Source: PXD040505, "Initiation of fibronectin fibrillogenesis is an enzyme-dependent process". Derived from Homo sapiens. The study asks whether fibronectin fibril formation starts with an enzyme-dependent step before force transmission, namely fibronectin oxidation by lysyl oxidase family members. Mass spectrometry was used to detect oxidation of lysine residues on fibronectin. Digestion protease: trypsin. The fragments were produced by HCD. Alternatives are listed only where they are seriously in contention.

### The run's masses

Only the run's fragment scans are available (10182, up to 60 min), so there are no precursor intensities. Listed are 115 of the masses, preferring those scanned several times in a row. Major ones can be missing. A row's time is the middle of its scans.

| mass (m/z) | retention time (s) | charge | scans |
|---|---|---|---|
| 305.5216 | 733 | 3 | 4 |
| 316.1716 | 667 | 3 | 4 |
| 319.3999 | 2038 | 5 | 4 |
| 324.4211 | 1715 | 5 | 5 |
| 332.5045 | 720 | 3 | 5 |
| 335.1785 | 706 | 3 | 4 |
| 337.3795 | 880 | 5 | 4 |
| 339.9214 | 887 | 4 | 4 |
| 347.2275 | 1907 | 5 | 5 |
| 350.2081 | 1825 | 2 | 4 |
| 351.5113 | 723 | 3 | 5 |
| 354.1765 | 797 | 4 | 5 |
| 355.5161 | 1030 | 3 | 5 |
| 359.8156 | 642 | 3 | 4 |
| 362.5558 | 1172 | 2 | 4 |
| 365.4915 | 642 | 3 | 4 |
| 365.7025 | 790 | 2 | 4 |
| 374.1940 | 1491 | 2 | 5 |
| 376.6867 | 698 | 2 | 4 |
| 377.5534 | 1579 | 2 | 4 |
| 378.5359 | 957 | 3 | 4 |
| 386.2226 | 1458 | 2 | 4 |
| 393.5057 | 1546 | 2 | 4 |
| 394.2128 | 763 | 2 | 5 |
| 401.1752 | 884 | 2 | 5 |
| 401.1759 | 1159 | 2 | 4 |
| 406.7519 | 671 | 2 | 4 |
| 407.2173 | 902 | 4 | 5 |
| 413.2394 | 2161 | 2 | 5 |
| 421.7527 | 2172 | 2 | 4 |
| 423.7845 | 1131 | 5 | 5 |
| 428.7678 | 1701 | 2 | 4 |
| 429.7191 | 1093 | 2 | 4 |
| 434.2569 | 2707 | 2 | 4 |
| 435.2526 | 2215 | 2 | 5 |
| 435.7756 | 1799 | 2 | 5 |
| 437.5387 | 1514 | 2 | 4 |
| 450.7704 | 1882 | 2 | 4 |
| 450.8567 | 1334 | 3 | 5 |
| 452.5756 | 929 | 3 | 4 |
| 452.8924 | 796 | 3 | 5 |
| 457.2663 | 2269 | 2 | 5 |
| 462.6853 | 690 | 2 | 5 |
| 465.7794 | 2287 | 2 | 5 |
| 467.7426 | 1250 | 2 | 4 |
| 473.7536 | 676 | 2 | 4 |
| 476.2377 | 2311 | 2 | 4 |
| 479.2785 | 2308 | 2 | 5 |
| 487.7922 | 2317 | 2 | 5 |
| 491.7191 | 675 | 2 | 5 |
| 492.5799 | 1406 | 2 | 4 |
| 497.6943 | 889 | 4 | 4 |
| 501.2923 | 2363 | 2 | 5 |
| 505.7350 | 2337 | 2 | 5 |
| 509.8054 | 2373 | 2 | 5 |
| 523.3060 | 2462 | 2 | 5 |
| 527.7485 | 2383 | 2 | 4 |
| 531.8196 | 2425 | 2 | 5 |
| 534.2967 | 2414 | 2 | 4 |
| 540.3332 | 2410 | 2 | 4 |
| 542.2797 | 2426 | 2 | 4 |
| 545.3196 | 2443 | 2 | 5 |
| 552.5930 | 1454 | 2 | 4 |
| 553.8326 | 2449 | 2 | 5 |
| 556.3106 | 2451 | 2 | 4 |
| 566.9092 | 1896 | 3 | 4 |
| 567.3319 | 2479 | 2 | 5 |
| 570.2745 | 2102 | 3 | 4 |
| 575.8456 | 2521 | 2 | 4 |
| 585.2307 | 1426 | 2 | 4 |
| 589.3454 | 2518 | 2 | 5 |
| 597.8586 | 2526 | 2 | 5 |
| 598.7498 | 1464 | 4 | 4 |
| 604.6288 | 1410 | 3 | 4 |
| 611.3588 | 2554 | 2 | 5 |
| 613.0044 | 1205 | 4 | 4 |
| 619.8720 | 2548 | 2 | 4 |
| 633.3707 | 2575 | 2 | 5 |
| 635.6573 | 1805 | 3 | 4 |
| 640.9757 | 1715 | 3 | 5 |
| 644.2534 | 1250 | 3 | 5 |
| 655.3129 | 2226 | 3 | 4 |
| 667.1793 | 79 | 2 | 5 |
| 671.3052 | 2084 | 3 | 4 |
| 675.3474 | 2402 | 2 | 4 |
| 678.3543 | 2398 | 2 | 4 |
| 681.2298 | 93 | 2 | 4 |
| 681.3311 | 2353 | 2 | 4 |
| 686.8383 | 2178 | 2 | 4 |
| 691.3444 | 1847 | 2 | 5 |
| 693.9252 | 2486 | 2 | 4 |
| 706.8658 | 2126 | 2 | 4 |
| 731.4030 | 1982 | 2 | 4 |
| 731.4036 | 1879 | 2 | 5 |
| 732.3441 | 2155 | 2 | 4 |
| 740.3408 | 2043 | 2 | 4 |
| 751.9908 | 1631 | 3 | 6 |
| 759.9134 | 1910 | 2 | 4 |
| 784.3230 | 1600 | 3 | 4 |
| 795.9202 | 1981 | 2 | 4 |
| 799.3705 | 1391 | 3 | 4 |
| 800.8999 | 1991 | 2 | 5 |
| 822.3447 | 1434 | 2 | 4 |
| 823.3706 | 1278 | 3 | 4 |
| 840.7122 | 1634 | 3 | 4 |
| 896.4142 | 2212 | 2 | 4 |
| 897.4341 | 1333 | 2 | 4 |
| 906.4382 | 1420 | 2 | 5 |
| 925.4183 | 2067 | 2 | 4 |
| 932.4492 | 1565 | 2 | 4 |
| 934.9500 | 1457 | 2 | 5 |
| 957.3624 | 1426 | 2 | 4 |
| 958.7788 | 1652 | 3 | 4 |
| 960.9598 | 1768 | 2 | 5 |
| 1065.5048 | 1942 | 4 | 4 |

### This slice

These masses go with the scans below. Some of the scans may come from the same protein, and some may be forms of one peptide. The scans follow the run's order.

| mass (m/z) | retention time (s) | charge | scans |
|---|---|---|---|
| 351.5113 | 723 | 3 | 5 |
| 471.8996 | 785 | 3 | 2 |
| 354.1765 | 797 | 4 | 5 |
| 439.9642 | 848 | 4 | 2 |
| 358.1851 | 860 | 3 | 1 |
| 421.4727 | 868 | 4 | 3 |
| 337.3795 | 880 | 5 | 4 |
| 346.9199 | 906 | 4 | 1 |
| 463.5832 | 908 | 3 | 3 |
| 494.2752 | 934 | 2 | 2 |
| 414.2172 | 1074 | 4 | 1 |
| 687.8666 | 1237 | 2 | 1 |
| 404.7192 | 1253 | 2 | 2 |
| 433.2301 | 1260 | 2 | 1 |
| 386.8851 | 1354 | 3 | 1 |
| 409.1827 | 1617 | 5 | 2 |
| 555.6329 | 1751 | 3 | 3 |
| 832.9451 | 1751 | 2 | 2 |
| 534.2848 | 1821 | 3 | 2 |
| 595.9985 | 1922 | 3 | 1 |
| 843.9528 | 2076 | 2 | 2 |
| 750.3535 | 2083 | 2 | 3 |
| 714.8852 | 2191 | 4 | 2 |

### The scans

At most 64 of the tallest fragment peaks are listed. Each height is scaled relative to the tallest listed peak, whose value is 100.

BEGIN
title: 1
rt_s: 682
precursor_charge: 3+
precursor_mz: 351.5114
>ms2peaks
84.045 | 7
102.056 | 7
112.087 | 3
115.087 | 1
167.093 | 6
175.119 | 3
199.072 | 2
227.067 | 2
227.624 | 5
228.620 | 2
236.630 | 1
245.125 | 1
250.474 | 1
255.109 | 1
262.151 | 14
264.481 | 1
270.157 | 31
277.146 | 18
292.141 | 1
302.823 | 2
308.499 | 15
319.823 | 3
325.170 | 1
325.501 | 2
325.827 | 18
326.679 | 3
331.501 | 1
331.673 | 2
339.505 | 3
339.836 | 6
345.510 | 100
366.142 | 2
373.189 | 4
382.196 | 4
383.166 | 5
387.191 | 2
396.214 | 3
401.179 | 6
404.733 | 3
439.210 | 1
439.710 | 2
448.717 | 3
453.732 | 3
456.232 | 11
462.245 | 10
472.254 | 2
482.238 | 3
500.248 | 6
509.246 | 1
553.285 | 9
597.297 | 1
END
Interpretation: EDRVPH(cam)SR (confidence 90%)
Ions assigned:
345.51	p-H2O+++
270.16	y6+++
277.15	y4++
308.50	y7+++
262.15	y2
456.23	y3
462.25	y7++
553.29	y4
102.06	a1
84.05	immonium E-H2O
401.18	b3
500.25	b4
383.17	b3-H2O
175.12	y1
326.68	y5++
112.09	immonium R-NH3
453.73	y7-NH3++
404.73	y6++
482.24	b4-H2O
396.21	y6-NH3++
472.25	a4
228.62	y3++
439.71	b7++
227.07	b2-H2O
387.19	b6-H2O++
292.14	int PH(cam)
439.21	y3-NH3
245.13	y2-NH3
597.30	b5

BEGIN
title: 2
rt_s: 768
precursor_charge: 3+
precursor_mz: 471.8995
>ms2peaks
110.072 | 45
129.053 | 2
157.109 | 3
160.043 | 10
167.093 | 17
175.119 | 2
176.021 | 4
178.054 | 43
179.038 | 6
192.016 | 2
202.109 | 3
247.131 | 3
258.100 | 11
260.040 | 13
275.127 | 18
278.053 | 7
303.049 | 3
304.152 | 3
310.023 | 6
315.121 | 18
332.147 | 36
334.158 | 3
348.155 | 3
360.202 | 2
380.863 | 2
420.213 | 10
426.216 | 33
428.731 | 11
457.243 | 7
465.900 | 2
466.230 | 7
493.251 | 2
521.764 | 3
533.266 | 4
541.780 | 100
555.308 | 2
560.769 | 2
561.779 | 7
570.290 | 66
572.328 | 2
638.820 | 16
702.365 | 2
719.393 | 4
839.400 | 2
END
Interpretation: HH(cam)PEHFSGRPR (confidence 35%) or HHPEH(cam)FSGRPR (confidence 25%) or HHPE(cam)HFSGRPR (confidence 10%) or other (confidence 30%)
The doubt is over which residue is modified.
Ions assigned under the best match:
541.78	y9++
110.07	immonium H
332.15	b2
426.22	y10+++
638.82	y10++
428.73	y7++
420.21	y7-NH3++
466.23	p-NH3+++
533.27	y9-NH3++
719.39	y6
304.15	a2
348.16	b5++
157.11	y1-H2O
175.12	y1
702.37	y6-NH3
493.25	y8++
572.33	y5
465.90	p-H2O+++
360.20	y6++

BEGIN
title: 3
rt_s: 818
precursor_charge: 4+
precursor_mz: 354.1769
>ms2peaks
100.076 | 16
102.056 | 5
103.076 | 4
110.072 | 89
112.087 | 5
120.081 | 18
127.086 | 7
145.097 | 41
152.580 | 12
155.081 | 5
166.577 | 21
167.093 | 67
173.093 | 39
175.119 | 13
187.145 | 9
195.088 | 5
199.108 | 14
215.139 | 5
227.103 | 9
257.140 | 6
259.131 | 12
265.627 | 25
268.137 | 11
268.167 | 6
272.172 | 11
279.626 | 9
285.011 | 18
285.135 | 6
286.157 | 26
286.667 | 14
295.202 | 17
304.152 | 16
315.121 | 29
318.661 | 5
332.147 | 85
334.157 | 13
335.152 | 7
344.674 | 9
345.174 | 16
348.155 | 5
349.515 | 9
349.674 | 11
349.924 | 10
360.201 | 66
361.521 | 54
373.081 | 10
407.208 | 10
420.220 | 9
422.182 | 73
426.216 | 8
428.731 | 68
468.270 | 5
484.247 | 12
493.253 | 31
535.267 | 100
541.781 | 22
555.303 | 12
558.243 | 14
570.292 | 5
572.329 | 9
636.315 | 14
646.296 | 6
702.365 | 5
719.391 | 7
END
Interpretation: H(cam)HPEHFSGRPR (confidence 55%) or HH(cam)PEHFSGRPR (confidence 20%) or (cam)-HHPEHFSGRPR (confidence 10%)
The doubt is over which residue is modified.
Ions assigned under the best match:
110.07	immonium H
332.15	b2
428.73	y7++
167.09	a1
360.20	y6++
361.52	y9+++
493.25	y8++
286.16	y7+++
541.78	y9++
166.58	b2++
120.08	immonium F
304.15	a2
558.24	b4
286.67	y5++
199.11	int PE-CO
175.12	y1
555.30	y5-NH3
484.25	y8-H2O++
272.17	y2
349.67	p-H2O++++
349.92	p-NH3++++
407.21	y10+++
420.22	y7-NH3++
279.63	b4++
227.10	int PE
572.33	y5
719.39	y6
257.14	int HF-CO
285.14	int HF
348.16	b5++
468.27	y4-NH3
102.06	immonium E
112.09	immonium R-NH3
702.37	y6-NH3

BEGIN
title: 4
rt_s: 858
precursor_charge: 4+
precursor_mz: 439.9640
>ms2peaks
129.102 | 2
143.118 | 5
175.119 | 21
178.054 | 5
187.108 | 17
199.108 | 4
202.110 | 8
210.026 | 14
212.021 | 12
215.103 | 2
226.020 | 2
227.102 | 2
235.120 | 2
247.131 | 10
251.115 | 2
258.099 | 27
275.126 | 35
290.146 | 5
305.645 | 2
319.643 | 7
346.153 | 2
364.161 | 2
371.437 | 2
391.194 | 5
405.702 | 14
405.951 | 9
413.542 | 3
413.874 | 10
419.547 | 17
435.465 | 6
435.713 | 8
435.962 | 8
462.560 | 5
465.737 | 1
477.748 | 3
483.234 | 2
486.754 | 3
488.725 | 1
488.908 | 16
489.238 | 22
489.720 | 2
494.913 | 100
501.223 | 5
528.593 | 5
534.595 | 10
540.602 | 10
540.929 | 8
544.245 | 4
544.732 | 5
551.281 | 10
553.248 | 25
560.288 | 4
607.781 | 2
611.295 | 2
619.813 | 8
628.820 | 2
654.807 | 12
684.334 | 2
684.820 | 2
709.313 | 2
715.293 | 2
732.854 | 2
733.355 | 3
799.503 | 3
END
Interpretation: HHPEHFSGRPREDR (confidence 99%)
Ions assigned:
494.91	y12+++
275.13	b2
175.12	y1
419.55	y10+++
405.70	y13++++
540.60	y13+++
247.13	a2
551.28	y9-H2O++
405.95	y13++++ isotope
619.81	y10-H2O++
435.96	p-NH3++++ isotope
435.71	p-NH3++++
319.64	b5++
435.47	p-H2O++++
290.15	y2
501.22	b4
462.56	y11+++
560.29	y9++
199.11	int PE-CO
486.75	y8++
733.36	y12-NH3++
477.75	y8-H2O++
684.33	y11-H2O++
371.44	y12++++
628.82	y10++
732.85	y12-H2O++
235.12	int HP
346.15	int HPE-H2O
684.82	y11-NH3++
364.16	int HPE
227.10	int PE
251.12	b4++

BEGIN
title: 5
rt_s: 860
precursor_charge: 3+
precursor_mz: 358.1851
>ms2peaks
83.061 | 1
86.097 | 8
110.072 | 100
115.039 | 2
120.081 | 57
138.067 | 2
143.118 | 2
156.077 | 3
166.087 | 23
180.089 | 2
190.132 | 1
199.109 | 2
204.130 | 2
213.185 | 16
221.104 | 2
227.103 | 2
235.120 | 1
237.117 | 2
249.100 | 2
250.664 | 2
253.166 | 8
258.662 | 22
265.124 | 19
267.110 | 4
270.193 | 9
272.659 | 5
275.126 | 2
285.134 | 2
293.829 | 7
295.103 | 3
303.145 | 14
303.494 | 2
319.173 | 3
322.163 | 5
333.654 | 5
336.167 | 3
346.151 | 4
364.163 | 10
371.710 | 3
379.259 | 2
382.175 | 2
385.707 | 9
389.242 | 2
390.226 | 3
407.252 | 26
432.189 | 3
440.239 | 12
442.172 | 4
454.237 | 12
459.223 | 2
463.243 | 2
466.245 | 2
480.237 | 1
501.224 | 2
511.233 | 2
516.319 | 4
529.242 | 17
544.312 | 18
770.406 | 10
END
Interpretation: IRHHPEHF (confidence 99%)
Ions assigned:
110.07	immonium H
120.08	immonium F
407.25	b3
166.09	y1
265.12	y4++
544.31	b4
529.24	y4
303.15	y2
454.24	b7++
770.41	b6
364.16	int HPE
270.19	b2
385.71	b6++
86.10	immonium L/I
253.17	b2-NH3
333.65	y5++
272.66	b4++
267.11	int EH
346.15	int HPE-H2O
516.32	a4
432.19	y3
390.23	b3-NH3
227.10	int PE
389.24	b3-H2O
379.26	a3
204.13	b3++
511.23	y4-H2O
501.22	int HHPE
285.13	y2-H2O
275.13	int HH
249.10	int EH-H2O
199.11	int PE-CO
235.12	int HP
480.24	y7++

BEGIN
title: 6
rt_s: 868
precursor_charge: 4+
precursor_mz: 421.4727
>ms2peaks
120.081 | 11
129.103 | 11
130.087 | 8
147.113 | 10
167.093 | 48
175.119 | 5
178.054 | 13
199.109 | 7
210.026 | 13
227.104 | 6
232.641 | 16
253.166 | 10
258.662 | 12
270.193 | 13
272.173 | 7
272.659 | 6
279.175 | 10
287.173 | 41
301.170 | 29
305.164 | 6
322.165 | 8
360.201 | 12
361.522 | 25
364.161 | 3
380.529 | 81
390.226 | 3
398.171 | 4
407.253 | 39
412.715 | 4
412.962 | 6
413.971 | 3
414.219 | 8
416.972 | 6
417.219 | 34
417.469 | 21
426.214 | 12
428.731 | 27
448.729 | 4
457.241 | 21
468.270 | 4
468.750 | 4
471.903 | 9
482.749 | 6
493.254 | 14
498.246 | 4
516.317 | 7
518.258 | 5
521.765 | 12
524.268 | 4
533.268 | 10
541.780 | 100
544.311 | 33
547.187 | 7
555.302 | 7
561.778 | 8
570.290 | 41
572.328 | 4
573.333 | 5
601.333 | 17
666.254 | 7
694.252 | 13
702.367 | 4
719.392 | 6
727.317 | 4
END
Interpretation: IRHH(cam)PEHFSGRPR (confidence 55%) or IRHHPE(cam)HFSGRPR (confidence 10%) or IRHHPEH(cam)FSGRPR (confidence 5%) or other (confidence 30%)
The doubt is over which residue is modified.
Ions assigned under the best match:
541.78	y9++
407.25	b3
417.22	p-NH3++++
301.17	b4++
428.73	y7++
361.52	y9+++
417.47	p-NH3++++ isotope
601.33	b4
493.25	y8++
270.19	b2
360.20	y6++
426.21	y10+++
120.08	immonium F
253.17	b2-NH3
533.27	y9-NH3++
471.90	y11+++
322.17	b7+++
414.22	b6++
199.11	int PE-CO
272.17	y2
555.30	y5-NH3
719.39	y6
416.97	p-H2O++++
227.10	int PE
482.75	b7++
175.12	y1
702.37	y6-NH3
572.33	y5
468.27	y4-NH3
364.16	int PEH
390.23	b3-NH3

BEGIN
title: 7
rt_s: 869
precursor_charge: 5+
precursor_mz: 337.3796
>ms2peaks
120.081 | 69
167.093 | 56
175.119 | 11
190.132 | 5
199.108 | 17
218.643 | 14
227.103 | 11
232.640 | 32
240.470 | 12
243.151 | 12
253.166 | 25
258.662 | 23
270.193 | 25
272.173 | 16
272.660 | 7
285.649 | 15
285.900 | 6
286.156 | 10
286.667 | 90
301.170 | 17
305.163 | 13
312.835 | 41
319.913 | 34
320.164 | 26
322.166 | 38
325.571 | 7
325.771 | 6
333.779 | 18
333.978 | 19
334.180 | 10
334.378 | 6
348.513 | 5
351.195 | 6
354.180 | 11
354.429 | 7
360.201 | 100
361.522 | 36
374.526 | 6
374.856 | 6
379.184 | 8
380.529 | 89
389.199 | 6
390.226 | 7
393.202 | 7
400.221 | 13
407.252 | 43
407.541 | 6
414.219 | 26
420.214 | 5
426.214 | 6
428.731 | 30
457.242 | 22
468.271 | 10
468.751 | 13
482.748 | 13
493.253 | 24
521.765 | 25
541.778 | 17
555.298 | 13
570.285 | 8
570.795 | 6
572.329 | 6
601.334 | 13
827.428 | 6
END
Interpretation: IRHH(cam)PEHFSGRPR (confidence 70%) or other (confidence 30%)
Ions assigned:
360.20	y6++
286.67	y5++
120.08	immonium F
407.25	b3
322.17	b7+++
361.52	y9+++
428.73	y7++
414.22	b6++
270.19	b2
253.17	b2-NH3
493.25	y8++
333.98	p-NH3^5
333.78	p-H2O^5
541.78	y9++
301.17	b4++
199.11	int PE-CO
272.17	y2
601.33	b4
555.30	y5-NH3
482.75	b7++
243.15	y4++
240.47	y6+++
175.12	y1
227.10	int PE
468.27	y4-NH3
334.18	p-NH3^5 isotope
286.16	y7+++
390.23	b3-NH3
572.33	y5
334.38	p-NH3^5 2nd isotope
827.43	b6
426.21	y10+++
351.20	y6-H2O++
420.21	y7-NH3++

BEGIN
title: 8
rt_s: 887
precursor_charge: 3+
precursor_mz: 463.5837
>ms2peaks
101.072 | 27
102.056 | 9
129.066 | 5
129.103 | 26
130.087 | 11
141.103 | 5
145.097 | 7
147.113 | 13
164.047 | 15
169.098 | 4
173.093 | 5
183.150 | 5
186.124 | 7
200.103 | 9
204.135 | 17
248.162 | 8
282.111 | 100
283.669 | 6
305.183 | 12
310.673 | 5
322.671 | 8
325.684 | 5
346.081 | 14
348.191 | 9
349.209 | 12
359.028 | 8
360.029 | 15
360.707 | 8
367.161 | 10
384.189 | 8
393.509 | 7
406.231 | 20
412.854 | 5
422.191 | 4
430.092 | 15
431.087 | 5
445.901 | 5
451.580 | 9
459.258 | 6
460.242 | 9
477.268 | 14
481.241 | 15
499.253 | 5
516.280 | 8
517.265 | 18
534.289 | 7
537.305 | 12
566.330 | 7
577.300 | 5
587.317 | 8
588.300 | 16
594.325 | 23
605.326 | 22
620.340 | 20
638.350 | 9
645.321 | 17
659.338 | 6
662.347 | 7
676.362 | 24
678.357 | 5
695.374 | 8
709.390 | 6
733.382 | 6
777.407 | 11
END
Interpretation: (cam)-ESKPLTAQQTTK (confidence 50%) or ESK(cam)PLTAQQTTK (confidence 15%) or E(cam)SKPLTAQQTTK (confidence 10%) or other (confidence 25%)
The doubt is over which residue is modified.
Ions assigned under the best match:
101.07	immonium Q
129.10	y1-H2O
676.36	y6
594.33	b5-H2O
605.33	y5
588.30	y5-NH3
481.24	b4-H2O
477.27	y4
147.11	y1
349.21	y3
777.41	y7
130.09	y1-NH3
460.24	y4-NH3
102.06	immonium E
348.19	b6-H2O++
384.19	b3-H2O
587.32	y5-H2O
248.16	y2
695.37	b6-H2O
459.26	y4-H2O
659.34	y6-NH3
499.25	b4

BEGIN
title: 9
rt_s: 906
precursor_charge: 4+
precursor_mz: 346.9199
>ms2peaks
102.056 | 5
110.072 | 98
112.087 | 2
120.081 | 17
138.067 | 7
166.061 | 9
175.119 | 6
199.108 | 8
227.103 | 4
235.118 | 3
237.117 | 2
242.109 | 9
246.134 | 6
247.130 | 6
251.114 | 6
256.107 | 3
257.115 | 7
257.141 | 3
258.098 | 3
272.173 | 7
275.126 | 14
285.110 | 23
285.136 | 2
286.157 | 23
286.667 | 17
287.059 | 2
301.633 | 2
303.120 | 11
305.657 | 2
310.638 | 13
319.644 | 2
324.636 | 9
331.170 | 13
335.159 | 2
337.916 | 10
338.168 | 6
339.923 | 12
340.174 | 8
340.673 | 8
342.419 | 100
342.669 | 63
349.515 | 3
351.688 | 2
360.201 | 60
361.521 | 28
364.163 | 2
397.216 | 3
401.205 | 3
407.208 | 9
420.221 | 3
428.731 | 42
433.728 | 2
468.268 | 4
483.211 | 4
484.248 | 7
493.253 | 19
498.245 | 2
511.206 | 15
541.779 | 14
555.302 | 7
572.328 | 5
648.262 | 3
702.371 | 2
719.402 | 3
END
Interpretation: (fo)-HHPEHFSGRPR (confidence 90%)
Ions assigned:
342.42	p-H2O++++
110.07	immonium H
342.67	p-H2O++++ isotope
360.20	y6++
428.73	y7++
361.52	y9+++
285.11	b2-H2O
286.16	y7+++
493.25	y8++
120.08	immonium F
286.67	y5++
511.21	b4-H2O
275.13	a2
541.78	y9++
303.12	b2
166.06	b1
407.21	y10+++
324.64	b5-H2O++
199.11	int PE-CO
138.07	a1
555.30	y5-NH3
484.25	y8-H2O++
272.17	y2
175.12	y1
247.13	y8++++
102.06	immonium E
572.33	y5
227.10	int PE
468.27	y4-NH3
420.22	y7-NH3++
719.40	y6
257.14	int HF-CO
648.26	b5-H2O
235.12	int HP
256.11	b4-H2O++
702.37	y6-NH3
112.09	immonium R-NH3
364.16	int HPE
351.69	y6-NH3++
285.14	int HF
305.66	y10++++

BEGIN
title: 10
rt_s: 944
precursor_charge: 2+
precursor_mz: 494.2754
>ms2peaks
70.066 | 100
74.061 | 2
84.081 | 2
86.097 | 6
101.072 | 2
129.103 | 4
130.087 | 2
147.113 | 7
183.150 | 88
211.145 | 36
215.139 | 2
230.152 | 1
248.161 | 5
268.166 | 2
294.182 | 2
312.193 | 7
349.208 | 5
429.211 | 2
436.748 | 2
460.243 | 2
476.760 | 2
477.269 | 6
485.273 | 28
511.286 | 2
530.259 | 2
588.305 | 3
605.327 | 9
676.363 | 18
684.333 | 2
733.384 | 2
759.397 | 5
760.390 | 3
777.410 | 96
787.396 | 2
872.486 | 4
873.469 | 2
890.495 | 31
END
Interpretation: PLTAQQTTK (confidence 99%)
Ions assigned:
70.07	immonium P
777.41	y7
183.15	a2
211.15	b2
890.50	y8
485.27	p-H2O++
676.36	y6
605.33	y5
312.19	b3
147.11	y1
86.10	immonium L/I
477.27	y4
248.16	y2
349.21	y3
759.40	y7-H2O
129.10	y1-H2O
872.49	y8-H2O
588.31	y5-NH3
760.39	y7-NH3
84.08	immonium K-NH3
294.18	b3-H2O
460.24	y4-NH3
130.09	y1-NH3
101.07	immonium Q
215.14	int LT
436.75	y8-H2O++
511.29	b5
429.21	int TAQQ
74.06	immonium T
873.47	y8-NH3
230.15	y2-H2O

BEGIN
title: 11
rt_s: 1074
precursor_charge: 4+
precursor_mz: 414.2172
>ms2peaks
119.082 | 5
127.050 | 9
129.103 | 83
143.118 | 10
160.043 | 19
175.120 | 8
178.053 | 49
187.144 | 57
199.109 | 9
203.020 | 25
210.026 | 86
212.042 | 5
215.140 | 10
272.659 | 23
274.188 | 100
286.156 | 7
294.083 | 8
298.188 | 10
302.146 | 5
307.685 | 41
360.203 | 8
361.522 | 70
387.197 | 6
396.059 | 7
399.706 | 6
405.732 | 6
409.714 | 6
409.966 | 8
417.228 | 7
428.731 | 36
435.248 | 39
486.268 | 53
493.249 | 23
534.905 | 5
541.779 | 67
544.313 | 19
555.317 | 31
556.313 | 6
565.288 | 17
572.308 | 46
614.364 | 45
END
Compared with scan 9, this peptide measures about 269.19 Da heavier. Shared peaks include that scan's y1, y6++, y7++, y7+++, y8++, y9++ and y9+++. Shifted by that mass: that scan's b1 to 435.25 (b3 here), b2 to 572.31 (b4 here).
Interpretation: (fo)-IRHHPEHFSGRPR (confidence 85%) or other (confidence 15%)
Ions assigned:
361.52	y9+++
541.78	y9++
572.31	b4
435.25	b3
428.73	y7++
493.25	y8++
544.31	a4
298.19	b2
175.12	y1
409.97	p-NH3++++
360.20	y6++
286.16	y7+++
409.71	p-H2O++++
399.71	b6++

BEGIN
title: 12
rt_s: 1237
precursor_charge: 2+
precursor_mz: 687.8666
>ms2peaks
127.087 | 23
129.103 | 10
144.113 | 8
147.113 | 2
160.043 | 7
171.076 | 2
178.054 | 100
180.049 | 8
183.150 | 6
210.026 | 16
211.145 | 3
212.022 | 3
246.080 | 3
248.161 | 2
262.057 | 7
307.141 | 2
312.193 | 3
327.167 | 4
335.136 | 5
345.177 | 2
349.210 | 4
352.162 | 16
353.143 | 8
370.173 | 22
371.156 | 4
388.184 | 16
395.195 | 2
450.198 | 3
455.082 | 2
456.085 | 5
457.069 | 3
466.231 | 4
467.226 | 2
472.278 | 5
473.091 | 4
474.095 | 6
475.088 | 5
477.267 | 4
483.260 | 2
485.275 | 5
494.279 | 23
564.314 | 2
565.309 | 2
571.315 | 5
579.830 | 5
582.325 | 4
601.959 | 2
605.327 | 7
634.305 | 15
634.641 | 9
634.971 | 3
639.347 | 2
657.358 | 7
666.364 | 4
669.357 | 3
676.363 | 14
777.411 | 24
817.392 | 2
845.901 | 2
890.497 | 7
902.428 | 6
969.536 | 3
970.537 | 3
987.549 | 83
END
Compared with scan 10, this peptide measures about 387.18 Da heavier. The peaks in common include that scan's y1, y2, y3, y4, y5, y6, y7 and y8.
Interpretation: ESK(carb)PLTAQQTTK (confidence 90%)
Ions assigned:
987.55	y9
777.41	y7
494.28	y9++
370.17	b3-H2O
388.18	b3
676.36	y6
129.10	y1-H2O
890.50	y8
605.33	y5
183.15	int PL-CO
485.28	y9-H2O++
579.83	y10++
571.32	y10-NH3++
477.27	y4
371.16	b3-NH3
349.21	y3
970.54	y9-H2O isotope
211.15	int PL
312.19	int PLT
969.54	y9-H2O
467.23	b4-H2O
248.16	y2
639.35	int PLTAQQ
147.11	y1

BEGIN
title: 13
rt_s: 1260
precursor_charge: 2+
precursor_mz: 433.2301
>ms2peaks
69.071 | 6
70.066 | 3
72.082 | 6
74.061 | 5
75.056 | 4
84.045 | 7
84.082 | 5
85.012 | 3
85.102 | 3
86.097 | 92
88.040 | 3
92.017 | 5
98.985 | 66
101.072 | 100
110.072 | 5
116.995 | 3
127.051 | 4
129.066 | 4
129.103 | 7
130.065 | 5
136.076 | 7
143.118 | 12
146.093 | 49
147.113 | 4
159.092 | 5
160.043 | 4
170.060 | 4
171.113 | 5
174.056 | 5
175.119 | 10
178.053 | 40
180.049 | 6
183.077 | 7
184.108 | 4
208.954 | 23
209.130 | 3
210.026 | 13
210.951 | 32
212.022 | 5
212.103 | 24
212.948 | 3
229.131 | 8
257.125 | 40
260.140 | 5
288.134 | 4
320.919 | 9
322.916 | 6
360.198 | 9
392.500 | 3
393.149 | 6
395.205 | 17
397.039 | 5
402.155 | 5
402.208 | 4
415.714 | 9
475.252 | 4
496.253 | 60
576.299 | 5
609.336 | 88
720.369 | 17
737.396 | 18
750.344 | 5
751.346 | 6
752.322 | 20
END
Interpretation: (cam)-AQITGYR (confidence 90%)
Ions assigned:
101.07	a1
86.10	immonium L/I
609.34	y5
496.25	y4
257.13	b2
737.40	y6
395.21	y3
720.37	y6-NH3
175.12	y1
360.20	y6-H2O++
229.13	a2
136.08	immonium Y
84.05	immonium Q-NH3
74.06	immonium T
129.07	b1

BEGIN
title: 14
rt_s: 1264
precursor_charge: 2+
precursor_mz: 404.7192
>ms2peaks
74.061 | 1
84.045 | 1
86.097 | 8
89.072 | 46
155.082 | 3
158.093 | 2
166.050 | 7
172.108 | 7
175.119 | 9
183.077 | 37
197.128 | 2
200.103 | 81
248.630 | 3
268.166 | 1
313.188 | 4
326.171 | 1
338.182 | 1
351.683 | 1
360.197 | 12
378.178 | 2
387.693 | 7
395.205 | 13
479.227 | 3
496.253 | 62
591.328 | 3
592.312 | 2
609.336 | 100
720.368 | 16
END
Against scan 13, the neutral mass is about 57.02 Da lighter. Shared peaks include scan 13's y1, y3, y4 and y5. Moved by the same mass: that scan's b2 to 200.10.
Interpretation: AQITGYR (confidence 98%)
Ions assigned:
609.34	y5
200.10	b2
496.25	y4
183.08	b2-NH3
720.37	y6-NH3
395.21	y3
360.20	y6-H2O++
175.12	y1
86.10	immonium L/I
172.11	a2
313.19	b3
248.63	y4++
591.33	y5-H2O
479.23	y4-NH3
592.31	y5-NH3
378.18	y3-NH3
158.09	y1-NH3
338.18	y2
74.06	immonium T
84.05	immonium Q-NH3

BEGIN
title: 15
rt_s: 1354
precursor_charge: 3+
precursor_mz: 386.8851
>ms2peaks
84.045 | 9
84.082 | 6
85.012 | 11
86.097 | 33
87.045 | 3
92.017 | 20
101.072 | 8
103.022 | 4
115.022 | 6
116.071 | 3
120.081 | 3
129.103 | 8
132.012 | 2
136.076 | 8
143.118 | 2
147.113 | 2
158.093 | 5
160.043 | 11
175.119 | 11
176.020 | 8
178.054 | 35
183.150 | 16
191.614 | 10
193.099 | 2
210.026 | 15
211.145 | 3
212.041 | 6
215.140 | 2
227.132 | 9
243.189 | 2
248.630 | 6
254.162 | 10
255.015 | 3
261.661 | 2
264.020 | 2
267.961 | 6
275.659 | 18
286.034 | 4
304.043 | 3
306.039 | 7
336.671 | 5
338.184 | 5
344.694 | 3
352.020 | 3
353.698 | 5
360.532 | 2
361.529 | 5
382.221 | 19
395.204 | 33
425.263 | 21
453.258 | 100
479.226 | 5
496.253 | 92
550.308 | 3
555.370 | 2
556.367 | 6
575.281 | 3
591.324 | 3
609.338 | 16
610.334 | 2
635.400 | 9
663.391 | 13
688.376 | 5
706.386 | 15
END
Interpretation: RPQAPITGYR (confidence 99%)
Ions assigned:
453.26	b4
496.25	y4
395.20	y3
86.10	immonium L/I
425.26	a4
382.22	b3
275.66	b5++
609.34	y5
183.15	int PI-CO
706.39	y6
663.39	b6
175.12	y1
254.16	b2
191.61	b3++
227.13	b4++
84.05	immonium Q-NH3
635.40	a6
101.07	immonium Q
136.08	immonium Y
248.63	y4++
479.23	y4-NH3
158.09	y1-NH3
338.18	y2
353.70	y6++
688.38	y6-H2O
211.15	int PI
591.32	y5-H2O
550.31	b5
344.69	y6-H2O++
215.14	int IT

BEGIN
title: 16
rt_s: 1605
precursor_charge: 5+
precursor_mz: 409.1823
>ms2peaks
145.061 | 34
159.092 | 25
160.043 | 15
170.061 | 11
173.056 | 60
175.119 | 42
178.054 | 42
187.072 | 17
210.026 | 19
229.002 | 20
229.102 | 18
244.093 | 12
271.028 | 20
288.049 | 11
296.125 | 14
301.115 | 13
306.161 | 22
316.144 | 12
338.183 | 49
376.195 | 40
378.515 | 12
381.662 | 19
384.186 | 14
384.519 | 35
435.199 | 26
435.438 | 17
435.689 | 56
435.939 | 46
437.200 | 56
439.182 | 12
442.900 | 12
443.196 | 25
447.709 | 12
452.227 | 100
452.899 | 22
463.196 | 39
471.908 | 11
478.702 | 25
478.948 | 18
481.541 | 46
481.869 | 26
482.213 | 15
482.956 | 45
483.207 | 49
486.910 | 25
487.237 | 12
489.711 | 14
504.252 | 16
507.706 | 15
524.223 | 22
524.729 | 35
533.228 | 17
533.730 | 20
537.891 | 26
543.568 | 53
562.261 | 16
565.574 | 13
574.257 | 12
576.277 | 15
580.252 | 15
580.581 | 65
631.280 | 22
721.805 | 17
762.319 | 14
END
Interpretation: IGDQWDK(cam)QHDMGHMMR (confidence 25%) or (cam)-IGDQWDKQHDMGHMMR (confidence 20%) or IGDQWD(cam)KQHDMGHMMR (confidence 15%) or IGDQWDKQH(cam)DMGHMMR (confidence 5%) or other (confidence 35%)
The doubt is over which residue is modified.
Ions assigned under the best match:
437.20	y3
543.57	y12+++
481.54	y11+++
175.12	y1
443.20	y10+++
159.09	immonium W
306.16	y2
631.28	y5
381.66	y6++
721.81	y11++
507.71	y8++
762.32	y6
301.12	int GDQ
316.14	y5++
439.18	y7++
574.26	y4

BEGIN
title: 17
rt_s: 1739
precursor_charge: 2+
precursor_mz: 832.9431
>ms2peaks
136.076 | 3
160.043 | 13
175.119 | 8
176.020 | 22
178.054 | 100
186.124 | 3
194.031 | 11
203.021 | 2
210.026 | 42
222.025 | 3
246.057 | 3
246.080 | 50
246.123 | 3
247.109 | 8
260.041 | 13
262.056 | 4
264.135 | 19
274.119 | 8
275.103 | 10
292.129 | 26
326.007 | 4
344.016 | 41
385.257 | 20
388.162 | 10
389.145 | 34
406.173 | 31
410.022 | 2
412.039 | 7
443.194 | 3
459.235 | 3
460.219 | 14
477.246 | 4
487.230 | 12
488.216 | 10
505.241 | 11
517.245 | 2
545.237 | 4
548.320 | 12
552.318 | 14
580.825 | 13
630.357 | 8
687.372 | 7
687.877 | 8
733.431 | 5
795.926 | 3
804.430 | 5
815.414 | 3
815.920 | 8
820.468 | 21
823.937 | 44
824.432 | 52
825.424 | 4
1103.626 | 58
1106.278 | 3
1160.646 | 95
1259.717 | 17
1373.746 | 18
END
Interpretation: QYNVGPSVSK(cam)YPLR (confidence 90%)
Ions assigned:
1160.65	y10
1103.63	y9
824.43	p-NH3++
823.94	p-H2O++
389.15	b3-NH3
406.17	b3
292.13	b2
820.47	y6
385.26	y3
264.14	a2
1373.75	y12
1259.72	y11
552.32	y9++
580.83	y10++
548.32	y4
487.23	b4-H2O
505.24	b4
488.22	b4-NH3
275.10	b2-NH3
388.16	b3-H2O
630.36	y11++
175.12	y1
687.88	y12++ isotope
274.12	b2-H2O
687.37	y12++
733.43	y5
545.24	b5-NH3
477.25	a4
136.08	immonium Y

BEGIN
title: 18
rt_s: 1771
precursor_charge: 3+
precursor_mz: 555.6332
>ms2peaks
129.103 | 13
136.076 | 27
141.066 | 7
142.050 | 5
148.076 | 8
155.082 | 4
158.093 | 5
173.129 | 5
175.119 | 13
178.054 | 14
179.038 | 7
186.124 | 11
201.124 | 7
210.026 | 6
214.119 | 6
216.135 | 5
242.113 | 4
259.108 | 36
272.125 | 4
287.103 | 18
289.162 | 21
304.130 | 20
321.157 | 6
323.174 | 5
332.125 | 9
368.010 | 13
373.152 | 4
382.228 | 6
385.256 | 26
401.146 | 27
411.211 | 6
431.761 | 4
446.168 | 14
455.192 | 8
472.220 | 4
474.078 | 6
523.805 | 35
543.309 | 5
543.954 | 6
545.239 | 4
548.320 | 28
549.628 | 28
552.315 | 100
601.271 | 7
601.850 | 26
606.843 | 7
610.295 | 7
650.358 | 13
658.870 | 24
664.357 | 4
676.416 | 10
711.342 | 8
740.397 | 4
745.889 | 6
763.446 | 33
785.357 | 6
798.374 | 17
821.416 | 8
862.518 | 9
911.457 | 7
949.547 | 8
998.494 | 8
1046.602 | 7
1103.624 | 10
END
The same neutral mass as scan 17, in a different charge state. A modification may sit on another residue here, which would move the fragments between the two sites. The peaks in common include scan 17's y1, y3 and y4.
Interpretation: (cam)-QYNVGPSVSKYPLR (confidence 60%) or other (confidence 40%)
Ions assigned:
552.32	y10++
523.81	y9++
763.45	y6
548.32	y4
549.63	p-H2O+++
136.08	immonium Y
601.85	y11++
385.26	y3
658.87	y12++
446.17	b3-NH3
650.36	y12-NH3++
175.12	y1
186.12	int NV-CO
676.42	y5
1103.62	y10
332.13	b2-NH3
862.52	y7
949.55	y8
1046.60	y9
601.27	b5-H2O
382.23	y6++
745.89	b13++
785.36	b7-H2O
321.16	a2
214.12	int NV
543.31	y10-H2O++
216.14	int SK
158.09	a1
242.11	int GPS
740.40	y13++
155.08	int GP
545.24	b4-NH3
431.76	y7++

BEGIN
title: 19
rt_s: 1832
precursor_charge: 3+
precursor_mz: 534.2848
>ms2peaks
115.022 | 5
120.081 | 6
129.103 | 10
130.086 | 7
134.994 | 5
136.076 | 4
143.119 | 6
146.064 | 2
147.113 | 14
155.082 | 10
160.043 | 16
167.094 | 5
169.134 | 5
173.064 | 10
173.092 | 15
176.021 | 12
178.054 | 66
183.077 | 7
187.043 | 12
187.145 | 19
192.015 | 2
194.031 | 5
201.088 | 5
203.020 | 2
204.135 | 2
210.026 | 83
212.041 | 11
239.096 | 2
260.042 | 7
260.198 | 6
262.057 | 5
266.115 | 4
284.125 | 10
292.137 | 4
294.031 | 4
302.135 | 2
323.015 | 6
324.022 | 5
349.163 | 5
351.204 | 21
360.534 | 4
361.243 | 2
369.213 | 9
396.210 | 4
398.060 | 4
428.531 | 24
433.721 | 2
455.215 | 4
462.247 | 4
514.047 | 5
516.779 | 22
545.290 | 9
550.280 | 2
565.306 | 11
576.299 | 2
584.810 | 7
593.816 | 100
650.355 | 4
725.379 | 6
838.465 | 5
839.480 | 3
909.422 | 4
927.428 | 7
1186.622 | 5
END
Interpretation: EATIPGH(cam)LNSYTIK (confidence 90%)
Ions assigned:
593.82	y10++
516.78	y8++
173.09	a2
147.11	y1
129.10	y1-H2O
284.13	b3-H2O
545.29	y9++
369.21	int TIPG
183.08	b2-H2O
584.81	y10-H2O++
130.09	y1-NH3
725.38	y6
260.20	y2
838.47	y7
201.09	b2
349.16	int PGH(cam)
1186.62	y10
462.25	int IPGH(cam)
650.36	y11++
136.08	immonium Y
361.24	y3
302.14	b3

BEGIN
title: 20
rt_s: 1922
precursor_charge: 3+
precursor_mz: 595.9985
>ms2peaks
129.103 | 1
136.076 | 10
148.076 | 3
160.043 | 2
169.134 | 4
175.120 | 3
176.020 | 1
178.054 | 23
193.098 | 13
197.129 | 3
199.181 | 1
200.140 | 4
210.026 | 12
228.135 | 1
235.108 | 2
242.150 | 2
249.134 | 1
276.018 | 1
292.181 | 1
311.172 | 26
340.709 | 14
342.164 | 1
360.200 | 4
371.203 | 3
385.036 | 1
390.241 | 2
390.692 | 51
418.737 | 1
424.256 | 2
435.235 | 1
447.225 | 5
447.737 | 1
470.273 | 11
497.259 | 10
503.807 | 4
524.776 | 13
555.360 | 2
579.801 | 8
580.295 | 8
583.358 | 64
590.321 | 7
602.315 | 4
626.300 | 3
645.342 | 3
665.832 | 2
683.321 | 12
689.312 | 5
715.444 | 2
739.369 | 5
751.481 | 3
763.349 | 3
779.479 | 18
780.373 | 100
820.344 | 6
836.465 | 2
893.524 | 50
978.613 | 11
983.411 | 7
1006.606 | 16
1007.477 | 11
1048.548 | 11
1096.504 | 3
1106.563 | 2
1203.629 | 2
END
Interpretation: RVDVIPVNLPGEHGQR (confidence 99%)
Ions assigned:
780.37	y7
583.36	b5
390.69	y7++
893.52	b8
311.17	int PVN
779.48	b7
1006.61	b9
340.71	b6++
683.32	y6
978.61	a9
470.27	b4
497.26	y4
590.32	p-NH3+++
200.14	int NL-CO
503.81	b9++
169.13	int PV-CO
602.32	y11++
360.20	y3
175.12	y1
197.13	int PV
371.20	b3
763.35	y7-NH3
751.48	a7
626.30	y5
390.24	b7++
555.36	a5
424.26	int IPVN
1106.56	y10
1203.63	y11
249.13	y4++
228.14	int NL
342.16	y6++
292.18	b5++

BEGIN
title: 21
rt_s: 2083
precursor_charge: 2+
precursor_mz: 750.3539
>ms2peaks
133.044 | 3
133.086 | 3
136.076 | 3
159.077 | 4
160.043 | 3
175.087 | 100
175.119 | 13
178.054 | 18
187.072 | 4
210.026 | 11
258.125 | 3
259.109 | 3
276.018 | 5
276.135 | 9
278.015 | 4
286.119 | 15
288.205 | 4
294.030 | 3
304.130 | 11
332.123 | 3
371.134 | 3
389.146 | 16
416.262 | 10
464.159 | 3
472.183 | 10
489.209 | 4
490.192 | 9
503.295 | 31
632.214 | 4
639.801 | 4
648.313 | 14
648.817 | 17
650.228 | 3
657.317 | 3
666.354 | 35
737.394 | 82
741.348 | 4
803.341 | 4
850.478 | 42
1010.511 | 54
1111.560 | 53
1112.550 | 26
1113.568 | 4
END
Interpretation: GEW(ox)TC(cam)IAYSQLR (confidence 90%)
Ions assigned:
737.39	y6
1010.51	y8
1111.56	y9
850.48	y7
666.35	y5
503.30	y4
648.82	y10-H2O++ isotope
389.15	b3
286.12	int W(ox)T-H2O
648.31	y10-H2O++
175.12	y1
304.13	int W(ox)T
472.18	b4-H2O
416.26	y3
276.14	int W(ox)T-CO
490.19	b4
632.21	b5-H2O
159.08	a2
187.07	b2
288.21	y2
741.35	p-H2O++
332.12	int EW(ox)
136.08	immonium Y
133.04	immonium C(cam)
464.16	int W(ox)TC(cam)
657.32	y10++
650.23	b5
371.13	b3-H2O

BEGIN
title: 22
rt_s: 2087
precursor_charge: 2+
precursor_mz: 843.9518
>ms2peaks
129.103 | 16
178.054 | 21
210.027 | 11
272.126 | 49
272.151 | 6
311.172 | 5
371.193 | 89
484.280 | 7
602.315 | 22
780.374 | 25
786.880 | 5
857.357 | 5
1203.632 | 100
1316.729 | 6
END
Interpretation: (cam)-VDVIPVNLPGEHGQR (confidence 35%) or VD(cam)VIPVNLPGEHGQR (confidence 5%) or other (confidence 60%)
The doubt is over which residue is modified.
Ions assigned under the best match:
1203.63	y11
371.19	b3
272.13	b2
780.37	y7
602.32	y11++
129.10	a1
484.28	b4
1316.73	y12
311.17	int PVN

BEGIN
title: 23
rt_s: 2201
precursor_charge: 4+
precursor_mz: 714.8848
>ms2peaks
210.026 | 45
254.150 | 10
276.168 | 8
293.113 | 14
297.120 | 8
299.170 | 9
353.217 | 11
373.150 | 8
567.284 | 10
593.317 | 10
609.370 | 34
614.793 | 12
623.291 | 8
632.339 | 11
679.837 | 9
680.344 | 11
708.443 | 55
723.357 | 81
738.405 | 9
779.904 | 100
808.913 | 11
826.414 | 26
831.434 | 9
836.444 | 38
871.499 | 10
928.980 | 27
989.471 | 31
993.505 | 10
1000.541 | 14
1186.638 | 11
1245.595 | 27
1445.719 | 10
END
Interpretation: GLK(cam)PGVVYEGQLISIQQYGHQEVTR (confidence 40%) or (cam)-GLKPGVVYEGQLISIQQYGHQEVTR (confidence 20%) or other (confidence 40%)
The doubt is over which residue is modified.
Ions assigned under the best match:
779.90	y13++
723.36	y12++
708.44	b7
836.44	y14++
609.37	b6
989.47	y8
1245.60	y10
928.98	y16++
826.41	y7
1000.54	b9
293.11	int YE
614.79	y10-NH3++
680.34	y11++ isotope
353.22	int PGVV
632.34	y5
993.51	y17++
254.15	int PGV
871.50	b8
1445.72	y12
593.32	b11++
679.84	y11++
299.17	int GQL
276.17	y2
623.29	y10++

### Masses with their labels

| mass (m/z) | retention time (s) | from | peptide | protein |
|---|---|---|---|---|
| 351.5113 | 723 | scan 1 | EDRVPH(cam)SR | FN1 |
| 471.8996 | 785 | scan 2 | HH(cam)PEHFSGRPR (only a guess) | FN1, if the peptide is right |
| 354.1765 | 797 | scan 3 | H(cam)HPEHFSGRPR (site uncertain) | FN1 |
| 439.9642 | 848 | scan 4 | HHPEHFSGRPREDR | FN1 |
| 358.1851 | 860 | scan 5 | IRHHPEHF | FN1 |
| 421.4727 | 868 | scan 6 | IRHH(cam)PEHFSGRPR (uncertain) | FN1, if the peptide is right |
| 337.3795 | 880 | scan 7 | IRHH(cam)PEHFSGRPR (uncertain) | FN1, if the peptide is right |
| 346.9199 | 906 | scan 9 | (fo)-HHPEHFSGRPR | FN1 |
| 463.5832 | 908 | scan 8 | (cam)-ESKPLTAQQTTK (uncertain) | FN1, if the peptide is right |
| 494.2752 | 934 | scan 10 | PLTAQQTTK | FN1 |
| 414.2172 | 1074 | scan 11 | (fo)-IRHHPEHFSGRPR | FN1 |
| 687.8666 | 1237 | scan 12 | ESK(carb)PLTAQQTTK | FN1 |
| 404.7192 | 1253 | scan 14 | AQITGYR | FN1 |
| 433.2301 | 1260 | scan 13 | (cam)-AQITGYR | FN1 |
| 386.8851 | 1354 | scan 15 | RPQAPITGYR | FN1 |
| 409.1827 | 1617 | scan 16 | IGDQWDK(cam)QHDMGHMMR (only a guess) | FN1, if the peptide is right |
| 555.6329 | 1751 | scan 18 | (cam)-QYNVGPSVSKYPLR (uncertain) | FN1, if the peptide is right |
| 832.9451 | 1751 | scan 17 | QYNVGPSVSK(cam)YPLR | FN1 |
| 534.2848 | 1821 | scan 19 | EATIPGH(cam)LNSYTIK | FN1 |
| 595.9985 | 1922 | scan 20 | RVDVIPVNLPGEHGQR | FN1 |
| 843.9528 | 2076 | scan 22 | (cam)-VDVIPVNLPGEHGQR (only a guess) | FN1, if the peptide is right |
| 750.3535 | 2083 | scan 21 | GEW(ox)TC(cam)IAYSQLR | FN1 |
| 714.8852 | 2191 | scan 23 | GLK(cam)PGVVYEGQLISIQQYGHQEVTR (only a guess) | FN1, if the peptide is right |

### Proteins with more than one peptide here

- Scans 1, 3, 4, 5, 9, 10, 11, 12, 13, 14, 15, 17, 19, 20 and 21: 13 peptides of Fibronectin (FN1, P02751). These scans cover residues 504-515, 656-669, 833-842, 938-953, 985-996, 1022-1028, 1041-1054 and 1481-1501 of its 2477 residues. Scans 2, 6, 7, 8, 16, 18, 22 and 23 may belong here too.